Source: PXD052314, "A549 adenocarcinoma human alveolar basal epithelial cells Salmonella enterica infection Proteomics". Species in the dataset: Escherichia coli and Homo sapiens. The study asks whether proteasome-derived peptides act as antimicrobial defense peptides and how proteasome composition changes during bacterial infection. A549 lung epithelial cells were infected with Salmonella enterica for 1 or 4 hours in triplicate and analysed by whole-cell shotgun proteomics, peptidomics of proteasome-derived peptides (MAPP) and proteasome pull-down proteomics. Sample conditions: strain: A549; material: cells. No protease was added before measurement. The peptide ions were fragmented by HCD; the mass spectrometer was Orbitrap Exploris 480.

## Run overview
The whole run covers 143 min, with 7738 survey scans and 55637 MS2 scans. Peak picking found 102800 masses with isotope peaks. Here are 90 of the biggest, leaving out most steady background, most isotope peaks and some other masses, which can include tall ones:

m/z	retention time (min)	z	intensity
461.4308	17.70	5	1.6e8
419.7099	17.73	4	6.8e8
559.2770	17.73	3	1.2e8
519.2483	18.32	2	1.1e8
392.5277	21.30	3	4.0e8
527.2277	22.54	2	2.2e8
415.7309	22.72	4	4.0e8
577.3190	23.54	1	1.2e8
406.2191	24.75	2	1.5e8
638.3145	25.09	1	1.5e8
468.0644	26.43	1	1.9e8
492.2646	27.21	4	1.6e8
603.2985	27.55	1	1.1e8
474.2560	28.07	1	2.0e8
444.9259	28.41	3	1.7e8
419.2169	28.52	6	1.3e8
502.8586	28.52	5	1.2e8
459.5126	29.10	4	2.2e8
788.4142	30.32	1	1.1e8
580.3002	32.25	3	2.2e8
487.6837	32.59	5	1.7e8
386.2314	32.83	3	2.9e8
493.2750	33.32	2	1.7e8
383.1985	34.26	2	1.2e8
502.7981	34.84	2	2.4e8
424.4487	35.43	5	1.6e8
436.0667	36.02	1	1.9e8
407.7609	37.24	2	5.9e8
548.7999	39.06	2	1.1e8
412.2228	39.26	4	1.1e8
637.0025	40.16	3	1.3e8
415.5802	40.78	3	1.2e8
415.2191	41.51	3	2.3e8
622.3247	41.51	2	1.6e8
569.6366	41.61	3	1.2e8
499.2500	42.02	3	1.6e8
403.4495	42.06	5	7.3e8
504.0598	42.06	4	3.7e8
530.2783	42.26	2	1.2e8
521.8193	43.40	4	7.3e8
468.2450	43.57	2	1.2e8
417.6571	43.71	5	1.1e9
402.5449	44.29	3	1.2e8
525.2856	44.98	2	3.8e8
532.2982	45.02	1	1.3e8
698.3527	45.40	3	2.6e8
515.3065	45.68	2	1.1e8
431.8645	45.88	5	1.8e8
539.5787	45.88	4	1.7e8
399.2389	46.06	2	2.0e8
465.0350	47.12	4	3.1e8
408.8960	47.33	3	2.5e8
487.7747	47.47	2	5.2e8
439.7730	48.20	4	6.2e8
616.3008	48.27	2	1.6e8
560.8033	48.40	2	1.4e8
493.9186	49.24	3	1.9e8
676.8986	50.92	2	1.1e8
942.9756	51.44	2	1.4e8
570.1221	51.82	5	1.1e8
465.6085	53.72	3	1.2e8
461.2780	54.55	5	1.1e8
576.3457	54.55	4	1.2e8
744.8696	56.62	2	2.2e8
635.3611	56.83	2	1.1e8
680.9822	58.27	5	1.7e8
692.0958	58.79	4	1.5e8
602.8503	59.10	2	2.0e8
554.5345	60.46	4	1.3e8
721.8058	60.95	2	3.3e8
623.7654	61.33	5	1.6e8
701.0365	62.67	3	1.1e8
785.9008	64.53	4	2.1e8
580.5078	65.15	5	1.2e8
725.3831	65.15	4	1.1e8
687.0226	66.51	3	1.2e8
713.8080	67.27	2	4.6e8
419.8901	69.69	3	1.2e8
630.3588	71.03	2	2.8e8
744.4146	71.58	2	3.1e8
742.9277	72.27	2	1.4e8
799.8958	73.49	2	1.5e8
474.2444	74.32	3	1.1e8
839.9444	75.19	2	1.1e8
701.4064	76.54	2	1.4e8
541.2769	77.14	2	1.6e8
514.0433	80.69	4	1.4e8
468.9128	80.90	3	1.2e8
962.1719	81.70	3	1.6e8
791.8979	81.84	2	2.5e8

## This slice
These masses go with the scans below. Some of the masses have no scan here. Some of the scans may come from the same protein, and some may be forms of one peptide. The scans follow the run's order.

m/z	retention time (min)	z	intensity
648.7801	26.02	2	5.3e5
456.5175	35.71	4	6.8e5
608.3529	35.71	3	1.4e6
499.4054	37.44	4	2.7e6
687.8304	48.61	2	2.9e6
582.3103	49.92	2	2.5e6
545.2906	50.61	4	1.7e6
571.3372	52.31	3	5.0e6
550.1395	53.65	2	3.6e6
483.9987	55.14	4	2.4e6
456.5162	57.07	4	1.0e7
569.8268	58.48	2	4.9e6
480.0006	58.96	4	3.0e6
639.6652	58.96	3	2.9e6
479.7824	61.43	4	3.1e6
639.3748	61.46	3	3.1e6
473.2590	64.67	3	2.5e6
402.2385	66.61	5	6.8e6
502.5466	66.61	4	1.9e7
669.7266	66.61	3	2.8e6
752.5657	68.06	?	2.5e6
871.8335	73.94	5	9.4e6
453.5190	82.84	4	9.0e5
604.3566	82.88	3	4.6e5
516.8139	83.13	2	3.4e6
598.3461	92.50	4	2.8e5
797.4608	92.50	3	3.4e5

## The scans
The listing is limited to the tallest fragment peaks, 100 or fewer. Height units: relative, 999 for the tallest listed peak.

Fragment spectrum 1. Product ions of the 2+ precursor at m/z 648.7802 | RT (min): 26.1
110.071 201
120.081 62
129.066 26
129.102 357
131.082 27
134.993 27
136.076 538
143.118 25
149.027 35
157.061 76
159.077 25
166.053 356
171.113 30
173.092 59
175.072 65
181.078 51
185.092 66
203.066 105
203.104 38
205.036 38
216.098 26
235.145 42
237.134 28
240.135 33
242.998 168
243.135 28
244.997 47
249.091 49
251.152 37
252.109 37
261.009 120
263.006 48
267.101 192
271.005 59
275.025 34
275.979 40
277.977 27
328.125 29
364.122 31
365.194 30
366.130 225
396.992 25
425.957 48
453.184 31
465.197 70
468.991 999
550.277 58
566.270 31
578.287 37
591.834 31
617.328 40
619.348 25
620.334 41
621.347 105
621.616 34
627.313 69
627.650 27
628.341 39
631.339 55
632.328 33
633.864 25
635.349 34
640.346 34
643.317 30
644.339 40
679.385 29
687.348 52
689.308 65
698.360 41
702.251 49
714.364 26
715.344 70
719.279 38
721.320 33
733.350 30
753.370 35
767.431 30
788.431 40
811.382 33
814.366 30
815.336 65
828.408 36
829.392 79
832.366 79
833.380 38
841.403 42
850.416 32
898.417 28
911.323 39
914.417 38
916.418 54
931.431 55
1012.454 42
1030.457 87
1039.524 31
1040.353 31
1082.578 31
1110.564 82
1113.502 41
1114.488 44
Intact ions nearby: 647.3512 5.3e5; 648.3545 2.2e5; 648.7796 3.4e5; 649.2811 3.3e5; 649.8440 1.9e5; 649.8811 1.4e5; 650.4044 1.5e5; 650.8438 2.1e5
Putative IDs:
1. SDYVLHNSNTM[Oxidation] (99%)
Fragment assignments:
Imm-Y 136.08
y1 166.05
b3 366.13
Imm-H 110.07
y2 267.10
b2 203.07
b9 1030.46
y7 832.37
b7 829.39
b4 465.20
b6 715.34
a2 175.07
y7-NH3 815.34
y8 931.43
b8 916.42
a6 687.35
y2-H2O 249.09
y6-NH3 702.25
b10-NH3 1114.49
b9-H2O 1012.45
b10-H2O 1113.50
y8-NH3 914.42
y6 719.28
y2-CH4SO 203.10
b5 578.29
b7-H2O 811.38
y3-NH3 364.12
int HNSN 453.18
int LHN 365.19
b8-H2O 898.42

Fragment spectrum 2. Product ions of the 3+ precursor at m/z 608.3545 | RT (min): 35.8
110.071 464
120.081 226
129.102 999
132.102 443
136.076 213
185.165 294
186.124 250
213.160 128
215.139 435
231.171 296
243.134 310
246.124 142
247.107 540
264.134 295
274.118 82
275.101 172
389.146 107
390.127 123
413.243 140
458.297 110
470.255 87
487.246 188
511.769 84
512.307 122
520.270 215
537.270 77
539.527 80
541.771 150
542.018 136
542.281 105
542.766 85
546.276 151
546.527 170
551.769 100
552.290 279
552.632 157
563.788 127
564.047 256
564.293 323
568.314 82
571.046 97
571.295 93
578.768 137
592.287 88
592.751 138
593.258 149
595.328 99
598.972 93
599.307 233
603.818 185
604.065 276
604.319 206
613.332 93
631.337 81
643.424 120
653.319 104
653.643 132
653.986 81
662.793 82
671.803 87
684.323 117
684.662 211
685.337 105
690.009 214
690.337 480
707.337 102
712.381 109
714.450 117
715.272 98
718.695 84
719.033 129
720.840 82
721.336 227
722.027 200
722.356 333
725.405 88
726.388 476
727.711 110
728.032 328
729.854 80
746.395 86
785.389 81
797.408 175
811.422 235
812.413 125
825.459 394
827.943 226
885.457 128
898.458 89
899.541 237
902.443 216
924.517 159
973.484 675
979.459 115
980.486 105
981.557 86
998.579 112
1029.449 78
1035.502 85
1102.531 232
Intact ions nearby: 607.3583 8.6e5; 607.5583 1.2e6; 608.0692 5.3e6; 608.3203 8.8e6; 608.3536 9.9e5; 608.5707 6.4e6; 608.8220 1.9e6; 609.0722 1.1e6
Putative IDs:
1. RVGQAVDVVGQAGKPKTI (90%)
Fragment assignments:
b7 726.39
y1 132.10
y2-H2O 215.14
b8 825.46
y9 899.54
b2-NH3²⁺ 120.08
b9 924.52
y8-NH3²⁺ 413.24
y6 643.42
y7 714.45
y4 458.30
b10 981.56

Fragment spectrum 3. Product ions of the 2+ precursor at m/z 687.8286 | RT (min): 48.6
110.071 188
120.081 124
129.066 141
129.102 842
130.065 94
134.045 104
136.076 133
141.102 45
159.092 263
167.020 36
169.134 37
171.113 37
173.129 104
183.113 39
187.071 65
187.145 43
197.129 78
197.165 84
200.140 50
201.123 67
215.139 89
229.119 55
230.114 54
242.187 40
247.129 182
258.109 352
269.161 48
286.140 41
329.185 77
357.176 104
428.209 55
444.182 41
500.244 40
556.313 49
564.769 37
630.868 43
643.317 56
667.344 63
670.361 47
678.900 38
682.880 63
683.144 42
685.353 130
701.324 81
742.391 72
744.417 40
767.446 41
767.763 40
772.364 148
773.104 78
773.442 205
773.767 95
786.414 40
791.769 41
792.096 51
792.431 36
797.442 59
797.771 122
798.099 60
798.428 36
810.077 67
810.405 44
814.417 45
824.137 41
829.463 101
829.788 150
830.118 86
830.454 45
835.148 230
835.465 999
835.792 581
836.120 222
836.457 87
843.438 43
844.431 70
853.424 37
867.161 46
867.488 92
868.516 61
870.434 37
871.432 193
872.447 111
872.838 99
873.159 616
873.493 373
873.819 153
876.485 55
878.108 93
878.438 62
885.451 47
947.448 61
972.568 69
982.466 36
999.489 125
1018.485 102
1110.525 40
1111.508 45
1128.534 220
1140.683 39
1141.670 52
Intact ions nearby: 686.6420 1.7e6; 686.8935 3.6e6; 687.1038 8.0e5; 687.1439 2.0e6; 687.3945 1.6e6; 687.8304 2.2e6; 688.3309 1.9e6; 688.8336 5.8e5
Putative IDs:
1. AGEVAKEWQELD (99%)
Fragment assignments:
b3 258.11
Imm-W 159.09
b10 1128.53
b8 871.43
y2 247.13
b2 129.07
b7 685.35
b9 999.49
y1 134.05
b4 357.18
y8 1018.49
a4 329.19
b7-H2O 667.34
y7 947.45
y2-H2O 229.12
a3 230.11
b6 556.31
b10-NH3 1111.51
a8 843.44
int GEV 286.14
b10-H2O 1110.53
b9²⁺ 500.24
b8-H2O 853.42
b10²⁺ 564.77
b9-NH3 982.47

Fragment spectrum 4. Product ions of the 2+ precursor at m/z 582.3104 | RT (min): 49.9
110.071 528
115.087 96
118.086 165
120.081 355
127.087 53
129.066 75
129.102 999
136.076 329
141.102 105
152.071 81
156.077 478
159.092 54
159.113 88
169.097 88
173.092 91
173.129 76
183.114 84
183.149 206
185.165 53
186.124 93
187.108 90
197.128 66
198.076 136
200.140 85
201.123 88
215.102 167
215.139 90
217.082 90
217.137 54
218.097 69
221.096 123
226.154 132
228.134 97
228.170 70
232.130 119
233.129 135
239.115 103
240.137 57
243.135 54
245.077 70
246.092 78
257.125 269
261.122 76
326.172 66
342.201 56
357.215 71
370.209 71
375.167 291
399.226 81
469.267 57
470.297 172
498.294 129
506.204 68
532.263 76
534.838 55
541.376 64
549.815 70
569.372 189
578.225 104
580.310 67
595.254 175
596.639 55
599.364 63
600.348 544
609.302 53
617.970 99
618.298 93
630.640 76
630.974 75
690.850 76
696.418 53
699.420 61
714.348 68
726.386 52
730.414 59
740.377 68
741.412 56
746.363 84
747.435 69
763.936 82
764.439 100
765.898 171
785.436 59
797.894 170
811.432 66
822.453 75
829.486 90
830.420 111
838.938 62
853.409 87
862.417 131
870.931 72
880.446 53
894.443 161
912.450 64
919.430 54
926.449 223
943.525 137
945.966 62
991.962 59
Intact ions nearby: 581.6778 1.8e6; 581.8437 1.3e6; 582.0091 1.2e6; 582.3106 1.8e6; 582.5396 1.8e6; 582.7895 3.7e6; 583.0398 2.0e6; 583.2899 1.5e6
Putative IDs:
1. VKEIVPYNMA (90%)
Fragment assignments:
Imm-Y 136.08
b5 569.37
y5 595.25
b4 470.30
b8 943.53
y2 221.10
y5-NH3 578.23
b7 829.49
b3 357.22
b2 228.17
y8-NH3 919.43

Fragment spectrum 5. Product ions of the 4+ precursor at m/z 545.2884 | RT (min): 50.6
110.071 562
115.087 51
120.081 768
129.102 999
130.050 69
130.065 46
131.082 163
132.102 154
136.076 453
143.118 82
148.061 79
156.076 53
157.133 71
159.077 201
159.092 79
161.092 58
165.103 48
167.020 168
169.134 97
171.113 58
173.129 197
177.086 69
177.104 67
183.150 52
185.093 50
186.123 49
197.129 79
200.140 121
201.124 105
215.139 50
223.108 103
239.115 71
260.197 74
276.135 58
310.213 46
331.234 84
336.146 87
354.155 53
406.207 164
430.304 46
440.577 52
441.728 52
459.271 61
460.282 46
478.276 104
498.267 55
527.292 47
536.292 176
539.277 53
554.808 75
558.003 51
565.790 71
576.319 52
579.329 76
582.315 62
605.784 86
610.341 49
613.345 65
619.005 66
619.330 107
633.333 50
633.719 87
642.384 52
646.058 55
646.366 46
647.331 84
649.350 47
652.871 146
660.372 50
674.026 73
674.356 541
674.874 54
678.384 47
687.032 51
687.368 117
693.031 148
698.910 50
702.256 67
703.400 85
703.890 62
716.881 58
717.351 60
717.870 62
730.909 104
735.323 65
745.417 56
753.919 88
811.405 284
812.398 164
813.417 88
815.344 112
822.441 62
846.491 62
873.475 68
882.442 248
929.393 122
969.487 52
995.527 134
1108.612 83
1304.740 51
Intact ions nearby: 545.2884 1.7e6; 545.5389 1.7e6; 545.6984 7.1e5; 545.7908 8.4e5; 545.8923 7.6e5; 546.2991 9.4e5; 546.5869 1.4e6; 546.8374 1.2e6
Putative IDs:
1. TGFQTHTTPVLLAHGERAEL (99%)
Fragment assignments:
Imm-F 120.08
Imm-H 110.07
y6 674.36
y7 811.41
y8 882.44
b2 159.08
y7²⁺ 406.21
a2 131.08
y1 132.10
y19³⁺ 693.03
y12²⁺ 652.87
y9 995.53
y14²⁺ 753.92
y13²⁺ 703.40
y10 1108.61
y10²⁺ 554.81
y18³⁺ 674.03
y15²⁺ 822.44
y16³⁺ 582.32
y9²⁺ 498.27
y8²⁺ 441.73
y12 1304.74
int PVL 310.21

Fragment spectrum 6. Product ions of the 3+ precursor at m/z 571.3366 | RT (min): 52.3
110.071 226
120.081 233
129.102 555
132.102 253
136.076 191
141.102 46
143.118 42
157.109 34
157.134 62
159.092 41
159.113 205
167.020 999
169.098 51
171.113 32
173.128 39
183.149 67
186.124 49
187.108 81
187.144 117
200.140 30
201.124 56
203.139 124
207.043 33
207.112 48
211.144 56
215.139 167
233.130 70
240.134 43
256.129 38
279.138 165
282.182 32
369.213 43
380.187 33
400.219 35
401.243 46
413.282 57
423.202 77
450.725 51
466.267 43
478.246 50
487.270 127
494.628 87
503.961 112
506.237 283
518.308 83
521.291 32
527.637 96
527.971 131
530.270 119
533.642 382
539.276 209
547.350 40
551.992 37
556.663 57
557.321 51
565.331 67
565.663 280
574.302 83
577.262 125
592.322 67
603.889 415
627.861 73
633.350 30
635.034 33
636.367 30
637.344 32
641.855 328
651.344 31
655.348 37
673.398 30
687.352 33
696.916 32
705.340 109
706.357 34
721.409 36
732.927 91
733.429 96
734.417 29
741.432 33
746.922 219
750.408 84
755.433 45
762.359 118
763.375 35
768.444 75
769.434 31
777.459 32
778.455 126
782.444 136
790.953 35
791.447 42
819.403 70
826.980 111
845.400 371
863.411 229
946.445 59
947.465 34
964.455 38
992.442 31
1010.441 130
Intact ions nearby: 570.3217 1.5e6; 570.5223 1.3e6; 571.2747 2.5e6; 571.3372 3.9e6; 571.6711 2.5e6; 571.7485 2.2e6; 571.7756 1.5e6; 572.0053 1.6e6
Putative IDs:
1. RYGEPTLRRAVPLAL (80%)
2. something unlisted (20%)
Fragment assignments:
y11²⁺ 603.89
b11-NH3²⁺ 641.86
b4 506.24
p-NH3³⁺ 565.66
y1 132.10
b13-NH3²⁺ 746.92
Imm-Y 136.08
b14-NH3²⁺ 782.44
b8²⁺ 487.27
y14²⁺ 778.46
y2 203.14
p-H2O³⁺ 565.33
b10-NH3²⁺ 592.32
y4 413.28
b13²⁺ 755.43
b14²⁺ 790.95
int PLA 282.18
y13²⁺ 696.92
y14-H2O²⁺ 769.43
Probably co-isolated: KGMGLSMGTM[Oxidation]I/2 at m/z 571.27, with b2 186.12, y2 279.14, y3 380.19, b6 574.30, b7 705.34, b9 863.41

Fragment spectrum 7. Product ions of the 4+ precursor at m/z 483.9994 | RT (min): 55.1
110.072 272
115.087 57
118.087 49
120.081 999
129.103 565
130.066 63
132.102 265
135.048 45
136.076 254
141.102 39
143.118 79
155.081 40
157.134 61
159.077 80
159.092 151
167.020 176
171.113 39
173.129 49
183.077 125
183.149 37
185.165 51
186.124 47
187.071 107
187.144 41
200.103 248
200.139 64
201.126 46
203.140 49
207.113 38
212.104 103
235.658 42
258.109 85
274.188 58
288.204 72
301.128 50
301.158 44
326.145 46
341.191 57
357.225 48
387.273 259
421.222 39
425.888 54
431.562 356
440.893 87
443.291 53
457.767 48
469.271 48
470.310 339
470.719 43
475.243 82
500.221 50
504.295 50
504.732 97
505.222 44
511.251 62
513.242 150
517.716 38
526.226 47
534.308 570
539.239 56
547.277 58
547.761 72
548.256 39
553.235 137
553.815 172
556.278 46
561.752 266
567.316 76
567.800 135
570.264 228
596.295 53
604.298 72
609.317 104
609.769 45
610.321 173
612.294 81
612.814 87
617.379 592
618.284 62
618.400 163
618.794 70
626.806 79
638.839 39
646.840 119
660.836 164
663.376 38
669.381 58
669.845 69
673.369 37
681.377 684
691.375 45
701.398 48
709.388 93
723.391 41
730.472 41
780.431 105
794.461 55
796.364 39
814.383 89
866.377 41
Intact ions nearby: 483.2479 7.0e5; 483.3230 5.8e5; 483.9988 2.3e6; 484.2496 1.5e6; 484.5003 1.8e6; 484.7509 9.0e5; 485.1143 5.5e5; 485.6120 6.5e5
Putative IDs:
1. AQYHAKDPNNLFM[Oxidation]VRL (99%)
Fragment assignments:
Imm-F 120.08
y5 681.38
y5-CH4SO 617.38
y4 534.31
y4-CH4SO 470.31
Imm-H 110.07
b10-NH3²⁺ 561.75
y1 132.10
y3 387.27
Imm-Y 136.08
b2 200.10
b10²⁺ 570.26
b9²⁺ 513.24
b2-NH3 183.08
int PN 212.10
b9-NH3²⁺ 504.73
b7 814.38
b11²⁺ 626.81
y2 288.20
int AK 200.14
y5²⁺ 341.19
y6 794.46
b4 500.22
int YH 301.13
int PNN 326.15

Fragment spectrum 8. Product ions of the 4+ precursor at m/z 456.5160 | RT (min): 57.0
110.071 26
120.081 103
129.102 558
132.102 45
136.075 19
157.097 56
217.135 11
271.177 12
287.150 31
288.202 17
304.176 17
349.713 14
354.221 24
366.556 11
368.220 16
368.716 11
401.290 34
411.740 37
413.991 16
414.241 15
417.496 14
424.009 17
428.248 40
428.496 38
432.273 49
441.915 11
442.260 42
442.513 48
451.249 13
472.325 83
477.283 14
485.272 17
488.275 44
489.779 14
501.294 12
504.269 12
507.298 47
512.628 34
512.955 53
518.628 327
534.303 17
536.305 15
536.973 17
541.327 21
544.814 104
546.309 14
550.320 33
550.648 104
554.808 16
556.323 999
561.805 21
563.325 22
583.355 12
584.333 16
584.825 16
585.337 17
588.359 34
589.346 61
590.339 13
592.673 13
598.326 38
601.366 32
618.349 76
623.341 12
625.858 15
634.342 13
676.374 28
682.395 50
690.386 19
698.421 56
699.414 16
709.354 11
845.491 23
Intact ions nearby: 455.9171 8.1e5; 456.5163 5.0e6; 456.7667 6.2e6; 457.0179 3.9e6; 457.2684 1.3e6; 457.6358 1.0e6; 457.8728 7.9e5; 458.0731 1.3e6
Putative IDs:
1. GVFRKFSRFPEALRL (99%)
Fragment assignments:
y13³⁺ 556.32
a2 129.10
y9²⁺ 544.81
Imm-F 120.08
y4 472.33
y10²⁺ 618.35
y14³⁺ 589.35
y6 698.42
b2 157.10
y11²⁺ 682.40
int FRK 432.27
y12³⁺ 507.30
y1 132.10
b4-H2O 442.26
b7²⁺ 411.74
b5 588.36
y3 401.29
b13³⁺ 512.63
y5 601.37
b11²⁺ 676.37
y7 845.49
b9²⁺ 563.33
int FR 304.18
y2 288.20
b6²⁺ 368.22
y5-NH3 584.33
b9-NH3²⁺ 554.81
y9-NH3²⁺ 536.31
y7-H2O²⁺ 414.24
y6²⁺ 349.71
b8²⁺ 489.78
y13⁴⁺ 417.50
b11³⁺ 451.25
y8²⁺ 501.29
y2-NH3 271.18
y5-H2O 583.36

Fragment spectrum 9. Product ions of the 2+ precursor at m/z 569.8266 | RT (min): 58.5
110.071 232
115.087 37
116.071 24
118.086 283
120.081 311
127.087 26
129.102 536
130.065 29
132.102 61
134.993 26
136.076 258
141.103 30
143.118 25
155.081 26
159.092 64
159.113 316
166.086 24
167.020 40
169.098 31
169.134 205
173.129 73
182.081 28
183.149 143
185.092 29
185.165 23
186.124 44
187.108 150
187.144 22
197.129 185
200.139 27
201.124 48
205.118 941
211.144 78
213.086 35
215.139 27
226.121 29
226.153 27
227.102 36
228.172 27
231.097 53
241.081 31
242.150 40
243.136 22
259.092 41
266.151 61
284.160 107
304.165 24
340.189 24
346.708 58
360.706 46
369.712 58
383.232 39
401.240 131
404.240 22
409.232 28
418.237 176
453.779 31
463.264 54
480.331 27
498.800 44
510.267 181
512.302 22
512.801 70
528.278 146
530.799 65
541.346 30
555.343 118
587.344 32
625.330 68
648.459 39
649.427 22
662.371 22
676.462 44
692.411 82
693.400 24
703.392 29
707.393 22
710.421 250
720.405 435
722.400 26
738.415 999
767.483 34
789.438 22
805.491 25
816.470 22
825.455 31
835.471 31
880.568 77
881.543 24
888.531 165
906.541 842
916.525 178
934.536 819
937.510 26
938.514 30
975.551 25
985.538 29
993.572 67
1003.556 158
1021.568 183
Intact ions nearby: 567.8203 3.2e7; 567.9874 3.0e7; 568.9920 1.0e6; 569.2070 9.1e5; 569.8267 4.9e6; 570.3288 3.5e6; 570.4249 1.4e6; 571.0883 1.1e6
Putative IDs:
1. EELRPLPVSV (99%)
Fragment assignments:
b6 738.42
y2 205.12
a8 906.54
b8 934.54
b6-H2O 720.41
y1 118.09
a6 710.42
int PV-CO 169.13
int PV 197.13
b9 1021.57
b4-H2O 510.27
b8-H2O 916.53
b7²⁺ 418.24
b9-H2O 1003.56
y2-H2O 187.11
b4 528.28
int PL-CO 183.15
y4 401.24
int PVS 284.16
int PL 211.14
y8 880.57
b5 625.33
a9 993.57
int PVS-H2O 266.15
b6²⁺ 369.71
a2 231.10
b6-H2O²⁺ 360.71
b2 259.09
y4-H2O 383.23
y7 767.48
b7 835.47
b2-H2O 241.08
b7-H2O²⁺ 409.23
int LRPL 480.33
int EL-CO 215.14
b5-H2O²⁺ 304.17
int EL 243.14

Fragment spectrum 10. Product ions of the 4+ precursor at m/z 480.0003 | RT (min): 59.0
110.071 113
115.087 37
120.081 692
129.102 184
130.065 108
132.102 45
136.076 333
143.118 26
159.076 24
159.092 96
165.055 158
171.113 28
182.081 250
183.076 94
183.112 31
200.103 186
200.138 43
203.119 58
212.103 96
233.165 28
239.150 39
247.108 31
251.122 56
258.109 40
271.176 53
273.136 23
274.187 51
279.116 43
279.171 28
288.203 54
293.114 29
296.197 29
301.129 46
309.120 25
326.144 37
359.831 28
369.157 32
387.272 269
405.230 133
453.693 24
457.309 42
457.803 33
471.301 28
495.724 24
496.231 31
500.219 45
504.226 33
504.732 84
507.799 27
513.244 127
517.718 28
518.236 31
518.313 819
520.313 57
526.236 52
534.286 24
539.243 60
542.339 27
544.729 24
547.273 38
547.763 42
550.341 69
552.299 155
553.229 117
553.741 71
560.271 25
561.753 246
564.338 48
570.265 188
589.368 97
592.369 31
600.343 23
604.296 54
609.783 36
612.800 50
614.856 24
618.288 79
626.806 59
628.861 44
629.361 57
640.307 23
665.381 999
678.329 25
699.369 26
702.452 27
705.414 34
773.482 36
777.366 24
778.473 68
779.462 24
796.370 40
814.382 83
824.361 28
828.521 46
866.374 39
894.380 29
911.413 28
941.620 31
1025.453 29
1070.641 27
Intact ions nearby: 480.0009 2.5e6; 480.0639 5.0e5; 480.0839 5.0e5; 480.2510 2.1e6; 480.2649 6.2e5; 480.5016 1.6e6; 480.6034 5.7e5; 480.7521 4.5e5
Compared with scan 7, this peptide measures about 16.00 Da lighter. The peaks in common include scan 7's b2, b7, b9²⁺, b10²⁺, b11²⁺, y1, y2 and y3. Shifted by that mass: that scan's y4 to 518.31, y5 to 665.38.
Putative IDs:
1. AQYHAKDPNNLFMVRL (99%)
Fragment assignments:
y5 665.38
y4 518.31
Imm-F 120.08
Imm-Y 136.08
y3 387.27
b10-NH3²⁺ 561.75
b10²⁺ 570.27
b2 200.10
b9²⁺ 513.24
Imm-H 110.07
int PN 212.10
b2-NH3 183.08
b9-NH3²⁺ 504.73
b7 814.38
b11-NH3²⁺ 618.29
b11²⁺ 626.81
int FM-CO 251.12
y2 288.20
y2-NH3 271.18
int YH 301.13
y1 132.10
int AK 200.14
int FM 279.12
b7-H2O 796.37
int PNN 326.14
int FMVR 534.29
int YH-CO 273.14

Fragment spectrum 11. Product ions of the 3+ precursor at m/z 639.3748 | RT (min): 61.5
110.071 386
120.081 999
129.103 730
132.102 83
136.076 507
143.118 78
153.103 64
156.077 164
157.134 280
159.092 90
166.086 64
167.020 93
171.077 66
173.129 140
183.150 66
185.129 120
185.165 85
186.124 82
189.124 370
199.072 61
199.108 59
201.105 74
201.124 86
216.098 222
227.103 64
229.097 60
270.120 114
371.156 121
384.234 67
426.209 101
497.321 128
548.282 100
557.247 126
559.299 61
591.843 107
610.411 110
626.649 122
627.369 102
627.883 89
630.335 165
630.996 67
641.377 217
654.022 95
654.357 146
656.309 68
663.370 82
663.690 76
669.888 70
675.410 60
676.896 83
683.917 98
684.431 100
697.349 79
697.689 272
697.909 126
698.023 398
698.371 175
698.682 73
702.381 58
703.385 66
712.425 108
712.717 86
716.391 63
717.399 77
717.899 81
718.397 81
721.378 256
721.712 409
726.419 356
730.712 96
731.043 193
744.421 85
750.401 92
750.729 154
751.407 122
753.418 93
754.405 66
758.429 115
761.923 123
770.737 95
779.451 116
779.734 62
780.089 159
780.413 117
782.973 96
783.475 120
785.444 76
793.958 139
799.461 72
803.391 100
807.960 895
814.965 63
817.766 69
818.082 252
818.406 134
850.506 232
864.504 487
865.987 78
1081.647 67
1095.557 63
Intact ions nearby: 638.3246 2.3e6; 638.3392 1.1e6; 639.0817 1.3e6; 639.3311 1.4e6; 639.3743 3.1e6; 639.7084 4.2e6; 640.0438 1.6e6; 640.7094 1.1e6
Putative IDs:
1. RNIILGKSHYVLYGLVA (99%)
Fragment assignments:
b14²⁺ 807.96
Imm-Y 136.08
b15²⁺ 864.50
Imm-H 110.07
y2 189.12
b11²⁺ 641.38
b4 497.32
b13²⁺ 779.45
y14-NH3²⁺ 758.43
b5 610.41
b10²⁺ 591.84
b3 384.23

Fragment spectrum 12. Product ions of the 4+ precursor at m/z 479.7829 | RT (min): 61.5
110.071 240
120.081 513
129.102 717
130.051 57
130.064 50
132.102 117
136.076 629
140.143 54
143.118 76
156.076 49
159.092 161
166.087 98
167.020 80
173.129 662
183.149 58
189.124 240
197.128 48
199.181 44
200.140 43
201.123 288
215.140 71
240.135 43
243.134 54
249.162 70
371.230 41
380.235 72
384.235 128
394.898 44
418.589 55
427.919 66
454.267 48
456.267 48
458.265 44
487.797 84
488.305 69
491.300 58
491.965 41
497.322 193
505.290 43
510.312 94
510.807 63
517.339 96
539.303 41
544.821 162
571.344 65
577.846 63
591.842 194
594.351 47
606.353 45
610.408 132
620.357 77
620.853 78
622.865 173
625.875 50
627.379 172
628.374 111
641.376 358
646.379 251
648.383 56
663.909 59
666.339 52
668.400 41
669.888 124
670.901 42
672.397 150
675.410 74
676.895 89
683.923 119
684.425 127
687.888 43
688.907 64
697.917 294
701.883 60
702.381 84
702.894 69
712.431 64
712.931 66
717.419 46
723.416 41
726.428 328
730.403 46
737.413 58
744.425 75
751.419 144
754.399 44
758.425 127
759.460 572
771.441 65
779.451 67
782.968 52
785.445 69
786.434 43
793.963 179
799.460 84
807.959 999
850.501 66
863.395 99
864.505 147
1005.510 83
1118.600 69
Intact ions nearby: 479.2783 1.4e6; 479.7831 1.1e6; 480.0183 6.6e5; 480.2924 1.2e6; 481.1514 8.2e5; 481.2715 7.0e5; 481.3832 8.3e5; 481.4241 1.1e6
Same neutral mass as scan 11, in a different charge state and at about the same time. The peaks in common include that scan's b4, b5, b10²⁺, b11²⁺, b13²⁺, b14²⁺, b15²⁺ and y2.
Putative IDs:
1. RNIILGKSHYVLYGLVA (99%)
Fragment assignments:
b14²⁺ 807.96
Imm-Y 136.08
b11²⁺ 641.38
b12²⁺ 697.92
Imm-H 110.07
y2 189.12
b10²⁺ 591.84
b4 497.32
b15²⁺ 864.51
b5 610.41
b3 384.24
y14-NH3²⁺ 758.43
b9²⁺ 510.31
y13-NH3²⁺ isotope 702.38
b4²⁺ 249.16
b13²⁺ 779.45
b11³⁺ 427.92
b12-H2O²⁺ 688.91
y13-NH3²⁺ 701.88
b10³⁺ 394.90

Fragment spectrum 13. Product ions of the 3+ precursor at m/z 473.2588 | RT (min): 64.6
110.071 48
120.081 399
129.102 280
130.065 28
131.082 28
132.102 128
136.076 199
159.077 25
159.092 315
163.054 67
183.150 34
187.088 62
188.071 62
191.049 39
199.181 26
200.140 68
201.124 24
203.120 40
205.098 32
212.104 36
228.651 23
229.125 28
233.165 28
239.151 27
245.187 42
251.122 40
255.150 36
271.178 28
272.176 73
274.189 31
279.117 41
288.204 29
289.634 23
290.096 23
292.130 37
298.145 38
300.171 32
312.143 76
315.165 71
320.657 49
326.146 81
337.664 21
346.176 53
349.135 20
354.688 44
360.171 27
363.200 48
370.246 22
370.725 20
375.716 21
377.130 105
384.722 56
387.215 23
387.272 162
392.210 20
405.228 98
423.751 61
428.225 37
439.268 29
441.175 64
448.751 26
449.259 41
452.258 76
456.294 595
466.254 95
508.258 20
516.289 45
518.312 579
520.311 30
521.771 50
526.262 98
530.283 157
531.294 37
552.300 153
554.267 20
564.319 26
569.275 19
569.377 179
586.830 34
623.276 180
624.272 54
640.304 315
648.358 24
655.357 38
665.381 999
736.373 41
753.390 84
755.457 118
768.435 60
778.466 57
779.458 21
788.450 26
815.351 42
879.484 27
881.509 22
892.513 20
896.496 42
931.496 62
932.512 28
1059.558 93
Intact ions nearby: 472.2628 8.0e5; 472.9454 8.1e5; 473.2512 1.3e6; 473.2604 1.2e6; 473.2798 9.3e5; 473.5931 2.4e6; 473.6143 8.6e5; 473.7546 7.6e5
Relative to scan 10, this peptide measures about 499.22 Da lighter. The peaks in common include scan 10's y1, y2, y3, y4 and y5. Shifted by that mass, divided by the ion's charge: that scan's b7 to 315.17 (b3 here), b10²⁺ to 320.66 (b6²⁺ here).
Putative IDs:
1. AKDPNNLFMVRL (99%)
Fragment assignments:
y5 665.38
y4 518.31
Imm-F 120.08
b6 640.30
b6-NH3 623.28
y3 387.27
y9²⁺ 552.30
y1 132.10
b5 526.26
b7 753.39
int PNN 326.15
b6-NH3²⁺ 312.14
b3 315.17
b2 200.14
int DPNN 441.18
y6 778.47
b6²⁺ 320.66
int FM 279.12
int FM-CO 251.12
int PN 212.10
y2 288.20
y2-NH3 271.18
y5-NH3 648.36
int MVR 387.22
y3-NH3 370.25
y7 892.51

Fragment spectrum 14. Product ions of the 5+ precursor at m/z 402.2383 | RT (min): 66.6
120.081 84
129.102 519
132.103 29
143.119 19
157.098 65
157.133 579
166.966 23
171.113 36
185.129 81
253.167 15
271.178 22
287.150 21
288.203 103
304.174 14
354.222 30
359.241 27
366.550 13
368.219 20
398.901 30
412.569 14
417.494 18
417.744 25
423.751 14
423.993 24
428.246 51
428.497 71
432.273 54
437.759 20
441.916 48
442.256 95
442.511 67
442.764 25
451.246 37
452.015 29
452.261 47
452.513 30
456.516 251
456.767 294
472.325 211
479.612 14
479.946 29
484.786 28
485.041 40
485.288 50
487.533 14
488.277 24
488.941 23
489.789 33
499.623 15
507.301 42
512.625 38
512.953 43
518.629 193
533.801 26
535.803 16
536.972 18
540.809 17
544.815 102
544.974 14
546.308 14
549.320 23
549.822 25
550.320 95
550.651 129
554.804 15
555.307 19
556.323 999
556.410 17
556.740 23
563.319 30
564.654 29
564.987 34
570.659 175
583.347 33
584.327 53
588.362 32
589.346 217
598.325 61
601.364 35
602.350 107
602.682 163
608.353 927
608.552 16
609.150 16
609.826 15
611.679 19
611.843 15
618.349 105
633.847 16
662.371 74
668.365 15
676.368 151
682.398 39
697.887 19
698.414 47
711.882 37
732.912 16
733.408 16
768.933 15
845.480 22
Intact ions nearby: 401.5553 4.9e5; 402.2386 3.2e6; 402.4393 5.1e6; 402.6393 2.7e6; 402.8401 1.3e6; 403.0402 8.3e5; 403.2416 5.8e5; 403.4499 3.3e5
Compared with scan 8, the neutral mass is about 184.12 Da heavier. The peaks in common include scan 8's y5, y6, y9²⁺, y10²⁺, y11²⁺, y12³⁺, y13³⁺ and y14³⁺. Shifted by that mass, divided by the ion's charge: scan 8's b11³⁺ to 512.63 (b13³⁺ here).
Putative IDs:
1. ALGVFRKFSRFPEALRL (99%)
Fragment assignments:
y13³⁺ 556.32
y15³⁺ 608.35
a2 157.13
int GV-CO 129.10
y14³⁺ 589.35
y4 472.33
y10²⁺ 618.35
y2 288.20
y9²⁺ 544.82
Imm-F 120.08
b2 185.13
int GV 157.10
int FRK 432.27
y6 698.41
y12³⁺ 507.30
y11²⁺ 682.40
b13³⁺ 512.63
int LG 171.11
y5 601.36
y1 132.10
y2-NH3 271.18
int LG-CO 143.12
y10³⁺ 412.57

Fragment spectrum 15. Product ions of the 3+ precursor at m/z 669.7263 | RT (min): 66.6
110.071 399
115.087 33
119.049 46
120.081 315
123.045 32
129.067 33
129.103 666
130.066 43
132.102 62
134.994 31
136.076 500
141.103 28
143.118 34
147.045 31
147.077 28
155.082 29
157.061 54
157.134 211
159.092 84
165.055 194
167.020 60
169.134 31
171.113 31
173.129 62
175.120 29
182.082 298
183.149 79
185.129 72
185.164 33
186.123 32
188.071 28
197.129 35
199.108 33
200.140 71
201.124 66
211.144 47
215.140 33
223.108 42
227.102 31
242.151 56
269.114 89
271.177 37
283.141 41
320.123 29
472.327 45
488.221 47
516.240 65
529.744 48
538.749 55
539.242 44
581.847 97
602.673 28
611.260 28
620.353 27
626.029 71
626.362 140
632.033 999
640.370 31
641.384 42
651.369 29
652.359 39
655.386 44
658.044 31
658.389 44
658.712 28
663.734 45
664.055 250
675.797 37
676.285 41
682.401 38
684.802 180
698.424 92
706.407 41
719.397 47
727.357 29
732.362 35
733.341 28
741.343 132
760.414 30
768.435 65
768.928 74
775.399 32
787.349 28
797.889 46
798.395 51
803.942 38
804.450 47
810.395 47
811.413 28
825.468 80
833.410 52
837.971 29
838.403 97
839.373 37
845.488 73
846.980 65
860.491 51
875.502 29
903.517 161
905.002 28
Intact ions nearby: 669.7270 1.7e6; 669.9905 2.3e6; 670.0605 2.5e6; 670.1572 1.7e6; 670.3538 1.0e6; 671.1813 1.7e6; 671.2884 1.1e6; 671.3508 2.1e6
The same neutral mass as scan 14, at another charge and at about the same time. Shared peaks include scan 14's b2, y1, y4, y6 and y11²⁺.
Putative IDs:
1. ALGVFRKFSRFPEALRL (99%)
Fragment assignments:
Imm-F 120.08
p-NH3³⁺ 664.06
a2 157.13
y15-NH3²⁺ 903.52
b10²⁺ 581.85
y6 698.42
y13-NH3²⁺ 825.47
y7 845.49
b2 185.13
b13²⁺ 768.44
y1 132.10
b3 242.15
b15²⁺ 860.49
b14²⁺ isotope 804.45
p-H2O³⁺ 663.73
y4 472.33
b11²⁺ 655.39
y11²⁺ 682.40
b14²⁺ 803.94
y2-NH3 271.18

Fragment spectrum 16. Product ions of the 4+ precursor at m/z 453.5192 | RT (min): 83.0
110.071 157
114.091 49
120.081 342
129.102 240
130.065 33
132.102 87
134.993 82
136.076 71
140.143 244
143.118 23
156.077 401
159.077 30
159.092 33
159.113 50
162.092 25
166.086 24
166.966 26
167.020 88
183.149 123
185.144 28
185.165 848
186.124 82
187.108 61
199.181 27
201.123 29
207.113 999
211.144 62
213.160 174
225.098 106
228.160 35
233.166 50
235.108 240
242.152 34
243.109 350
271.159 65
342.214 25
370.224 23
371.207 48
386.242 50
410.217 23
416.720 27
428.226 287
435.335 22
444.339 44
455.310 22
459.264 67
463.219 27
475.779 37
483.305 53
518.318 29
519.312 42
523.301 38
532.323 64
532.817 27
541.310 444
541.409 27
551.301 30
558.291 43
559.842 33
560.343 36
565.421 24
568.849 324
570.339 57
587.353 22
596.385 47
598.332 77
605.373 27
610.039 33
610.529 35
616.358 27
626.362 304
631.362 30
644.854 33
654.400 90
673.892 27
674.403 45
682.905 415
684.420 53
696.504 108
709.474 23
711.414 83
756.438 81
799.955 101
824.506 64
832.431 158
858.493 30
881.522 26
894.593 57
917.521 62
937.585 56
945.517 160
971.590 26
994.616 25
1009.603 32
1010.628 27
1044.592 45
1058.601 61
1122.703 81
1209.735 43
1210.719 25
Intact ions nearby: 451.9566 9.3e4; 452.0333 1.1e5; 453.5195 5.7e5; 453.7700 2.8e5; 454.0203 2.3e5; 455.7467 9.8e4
Putative IDs:
1. LVSFLDVRNIILGKSH (99%)
Fragment assignments:
int SF-CO 207.11
a2 185.17
y5 541.31
y12²⁺ 682.91
y1 156.08
y2 243.11
Imm-F 120.08
y10²⁺ 568.85
y11²⁺ 626.36
y4 428.23
int SF 235.11
b2 213.16
Imm-H 110.07
y2-H2O 225.10
y14²⁺ 799.96
y6 654.40
int GK 186.12
y13²⁺ 756.44
y5²⁺ 271.16
int VS 187.11
b10-H2O²⁺ 570.34
int VRNI 483.31
int VS-CO 159.11
int LGKS 386.24
y3 371.21
b9 1044.59
y9²⁺ 519.31
y5-H2O 523.30
b5 560.34
y10-H2O²⁺ 559.84
int SFLD 463.22
y8 881.52
y4-H2O 410.22

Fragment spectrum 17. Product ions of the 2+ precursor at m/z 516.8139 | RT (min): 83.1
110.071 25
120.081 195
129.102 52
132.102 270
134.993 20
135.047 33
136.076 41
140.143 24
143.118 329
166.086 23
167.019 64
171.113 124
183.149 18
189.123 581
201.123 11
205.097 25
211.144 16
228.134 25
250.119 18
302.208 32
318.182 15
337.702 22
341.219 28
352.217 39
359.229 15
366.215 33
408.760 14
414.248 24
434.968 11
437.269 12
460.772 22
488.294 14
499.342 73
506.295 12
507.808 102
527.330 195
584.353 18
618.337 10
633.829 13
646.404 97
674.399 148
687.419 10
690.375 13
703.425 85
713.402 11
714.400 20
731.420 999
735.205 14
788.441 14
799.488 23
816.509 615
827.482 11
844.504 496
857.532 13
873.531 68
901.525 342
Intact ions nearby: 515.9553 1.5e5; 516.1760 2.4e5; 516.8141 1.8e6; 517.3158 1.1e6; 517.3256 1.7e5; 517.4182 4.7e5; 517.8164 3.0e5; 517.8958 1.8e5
Putative IDs:
1. RLGSIFGLGL (99%)
Fragment assignments:
b7 731.42
a8 816.51
y2 189.12
b8 844.50
b9 901.53
y1 132.10
b5 527.33
Imm-F 120.08
b6 674.40
y2-H2O 171.11
p-H2O²⁺ 507.81
a6 646.40
a7 703.43
a9 873.53
b7²⁺ 366.22
y3 302.21
y4-H2O 341.22
int GLG 228.13
int FG 205.10
b4 414.25
b6²⁺ 337.70
b7-NH3 714.40
y4 359.23
int IFG 318.18
y5 506.30
b7-H2O 713.40
int SI 201.12
b8-NH3 827.48

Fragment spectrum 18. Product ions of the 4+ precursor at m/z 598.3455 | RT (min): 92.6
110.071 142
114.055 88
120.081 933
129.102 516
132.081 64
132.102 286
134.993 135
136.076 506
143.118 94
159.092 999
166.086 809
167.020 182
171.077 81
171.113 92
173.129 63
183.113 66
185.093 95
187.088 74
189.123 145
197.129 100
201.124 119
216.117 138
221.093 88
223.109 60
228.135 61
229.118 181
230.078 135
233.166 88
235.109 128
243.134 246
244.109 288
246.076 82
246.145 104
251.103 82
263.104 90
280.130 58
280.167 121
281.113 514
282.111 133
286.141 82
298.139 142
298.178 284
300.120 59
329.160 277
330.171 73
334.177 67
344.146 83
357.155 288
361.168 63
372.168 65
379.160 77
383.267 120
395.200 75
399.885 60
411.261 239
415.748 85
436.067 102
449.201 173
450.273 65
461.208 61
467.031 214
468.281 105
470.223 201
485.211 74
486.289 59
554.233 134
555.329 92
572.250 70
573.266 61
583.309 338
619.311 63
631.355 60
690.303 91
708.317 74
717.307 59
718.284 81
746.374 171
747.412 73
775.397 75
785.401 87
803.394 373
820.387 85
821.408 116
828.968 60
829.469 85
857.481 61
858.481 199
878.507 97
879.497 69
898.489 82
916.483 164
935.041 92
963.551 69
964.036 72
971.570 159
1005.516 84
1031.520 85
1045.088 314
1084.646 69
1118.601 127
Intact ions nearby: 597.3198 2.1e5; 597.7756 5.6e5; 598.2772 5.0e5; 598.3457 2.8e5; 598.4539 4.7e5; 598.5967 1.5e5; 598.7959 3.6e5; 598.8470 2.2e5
Relative to scan 11, the neutral mass is about 474.25 Da heavier. Recurring here: that scan's y2. Shifted by that mass, divided by the ion's charge: that scan's b3 to 858.48 (b7 here), b4 to 971.57 (b8 here), b5 to 1084.65 (b9 here), b10²⁺ to 828.97 (b14²⁺ here), b11²⁺ to 878.51 (b15²⁺ here).
Putative IDs:
1. FLDVRNIILGKSHYVLYGLVA (90%)
Fragment assignments:
Imm-F 120.08
Imm-Y 136.08
b18²⁺ 1045.09
b7 858.48
b8 971.57
y2 189.12
Imm-H 110.07
b15²⁺ 878.51
b16²⁺ 935.04
y2-H2O 171.11
a2 233.17
b14²⁺ isotope 829.47
b9 1084.65
b5 631.36
b14²⁺ 828.97
b8²⁺ 486.29

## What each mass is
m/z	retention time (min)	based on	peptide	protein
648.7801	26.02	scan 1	SDYVLHNSNTM[Oxidation]	PSMD2
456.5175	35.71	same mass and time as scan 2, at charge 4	RVGQAVDVVGQAGKPKTI	PSMD2
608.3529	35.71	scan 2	RVGQAVDVVGQAGKPKTI	PSMD2
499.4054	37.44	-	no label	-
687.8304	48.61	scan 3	AGEVAKEWQELD	PSMD2
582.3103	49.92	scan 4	VKEIVPYNMA	PSMD2
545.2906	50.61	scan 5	TGFQTHTTPVLLAHGERAEL	PSMD2
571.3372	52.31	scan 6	RYGEPTLRRAVPLAL (uncertain)	PSMD2, if the peptide is right
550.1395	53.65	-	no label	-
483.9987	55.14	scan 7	AQYHAKDPNNLFM[Oxidation]VRL	PSMD2
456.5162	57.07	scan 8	GVFRKFSRFPEALRL	PSMD2
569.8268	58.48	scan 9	EELRPLPVSV	PSMD2
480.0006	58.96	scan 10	AQYHAKDPNNLFMVRL	PSMD2
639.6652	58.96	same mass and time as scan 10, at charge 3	AQYHAKDPNNLFMVRL	PSMD2
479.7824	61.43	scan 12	RNIILGKSHYVLYGLVA	PSMD2
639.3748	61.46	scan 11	RNIILGKSHYVLYGLVA	PSMD2
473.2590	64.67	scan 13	AKDPNNLFMVRL	PSMD2
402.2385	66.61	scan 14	ALGVFRKFSRFPEALRL	PSMD2
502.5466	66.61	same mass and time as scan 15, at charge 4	ALGVFRKFSRFPEALRL	PSMD2
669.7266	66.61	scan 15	ALGVFRKFSRFPEALRL	PSMD2
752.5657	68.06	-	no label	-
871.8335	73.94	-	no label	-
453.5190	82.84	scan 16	LVSFLDVRNIILGKSH	PSMD2
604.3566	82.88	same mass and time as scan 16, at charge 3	LVSFLDVRNIILGKSH	PSMD2
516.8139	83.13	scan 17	RLGSIFGLGL	PSMD2
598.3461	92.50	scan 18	FLDVRNIILGKSHYVLYGLVA	PSMD2
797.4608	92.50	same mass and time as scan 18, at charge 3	FLDVRNIILGKSHYVLYGLVA	PSMD2

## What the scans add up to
- Scans 1, 2, 3, 4, 5, 7, 8, 9, 10, 11, 12, 13, 14, 15, 16, 17 and 18: 14 peptides of 26S proteasome non-ATPase regulatory subunit 2 (PSMD2, Q13200). These scans cover residues 163-174, 188-197, 252-268, 467-487, 749-764, 800-823 and 835-882 of its 908 residues. Scan 6 may belong here too.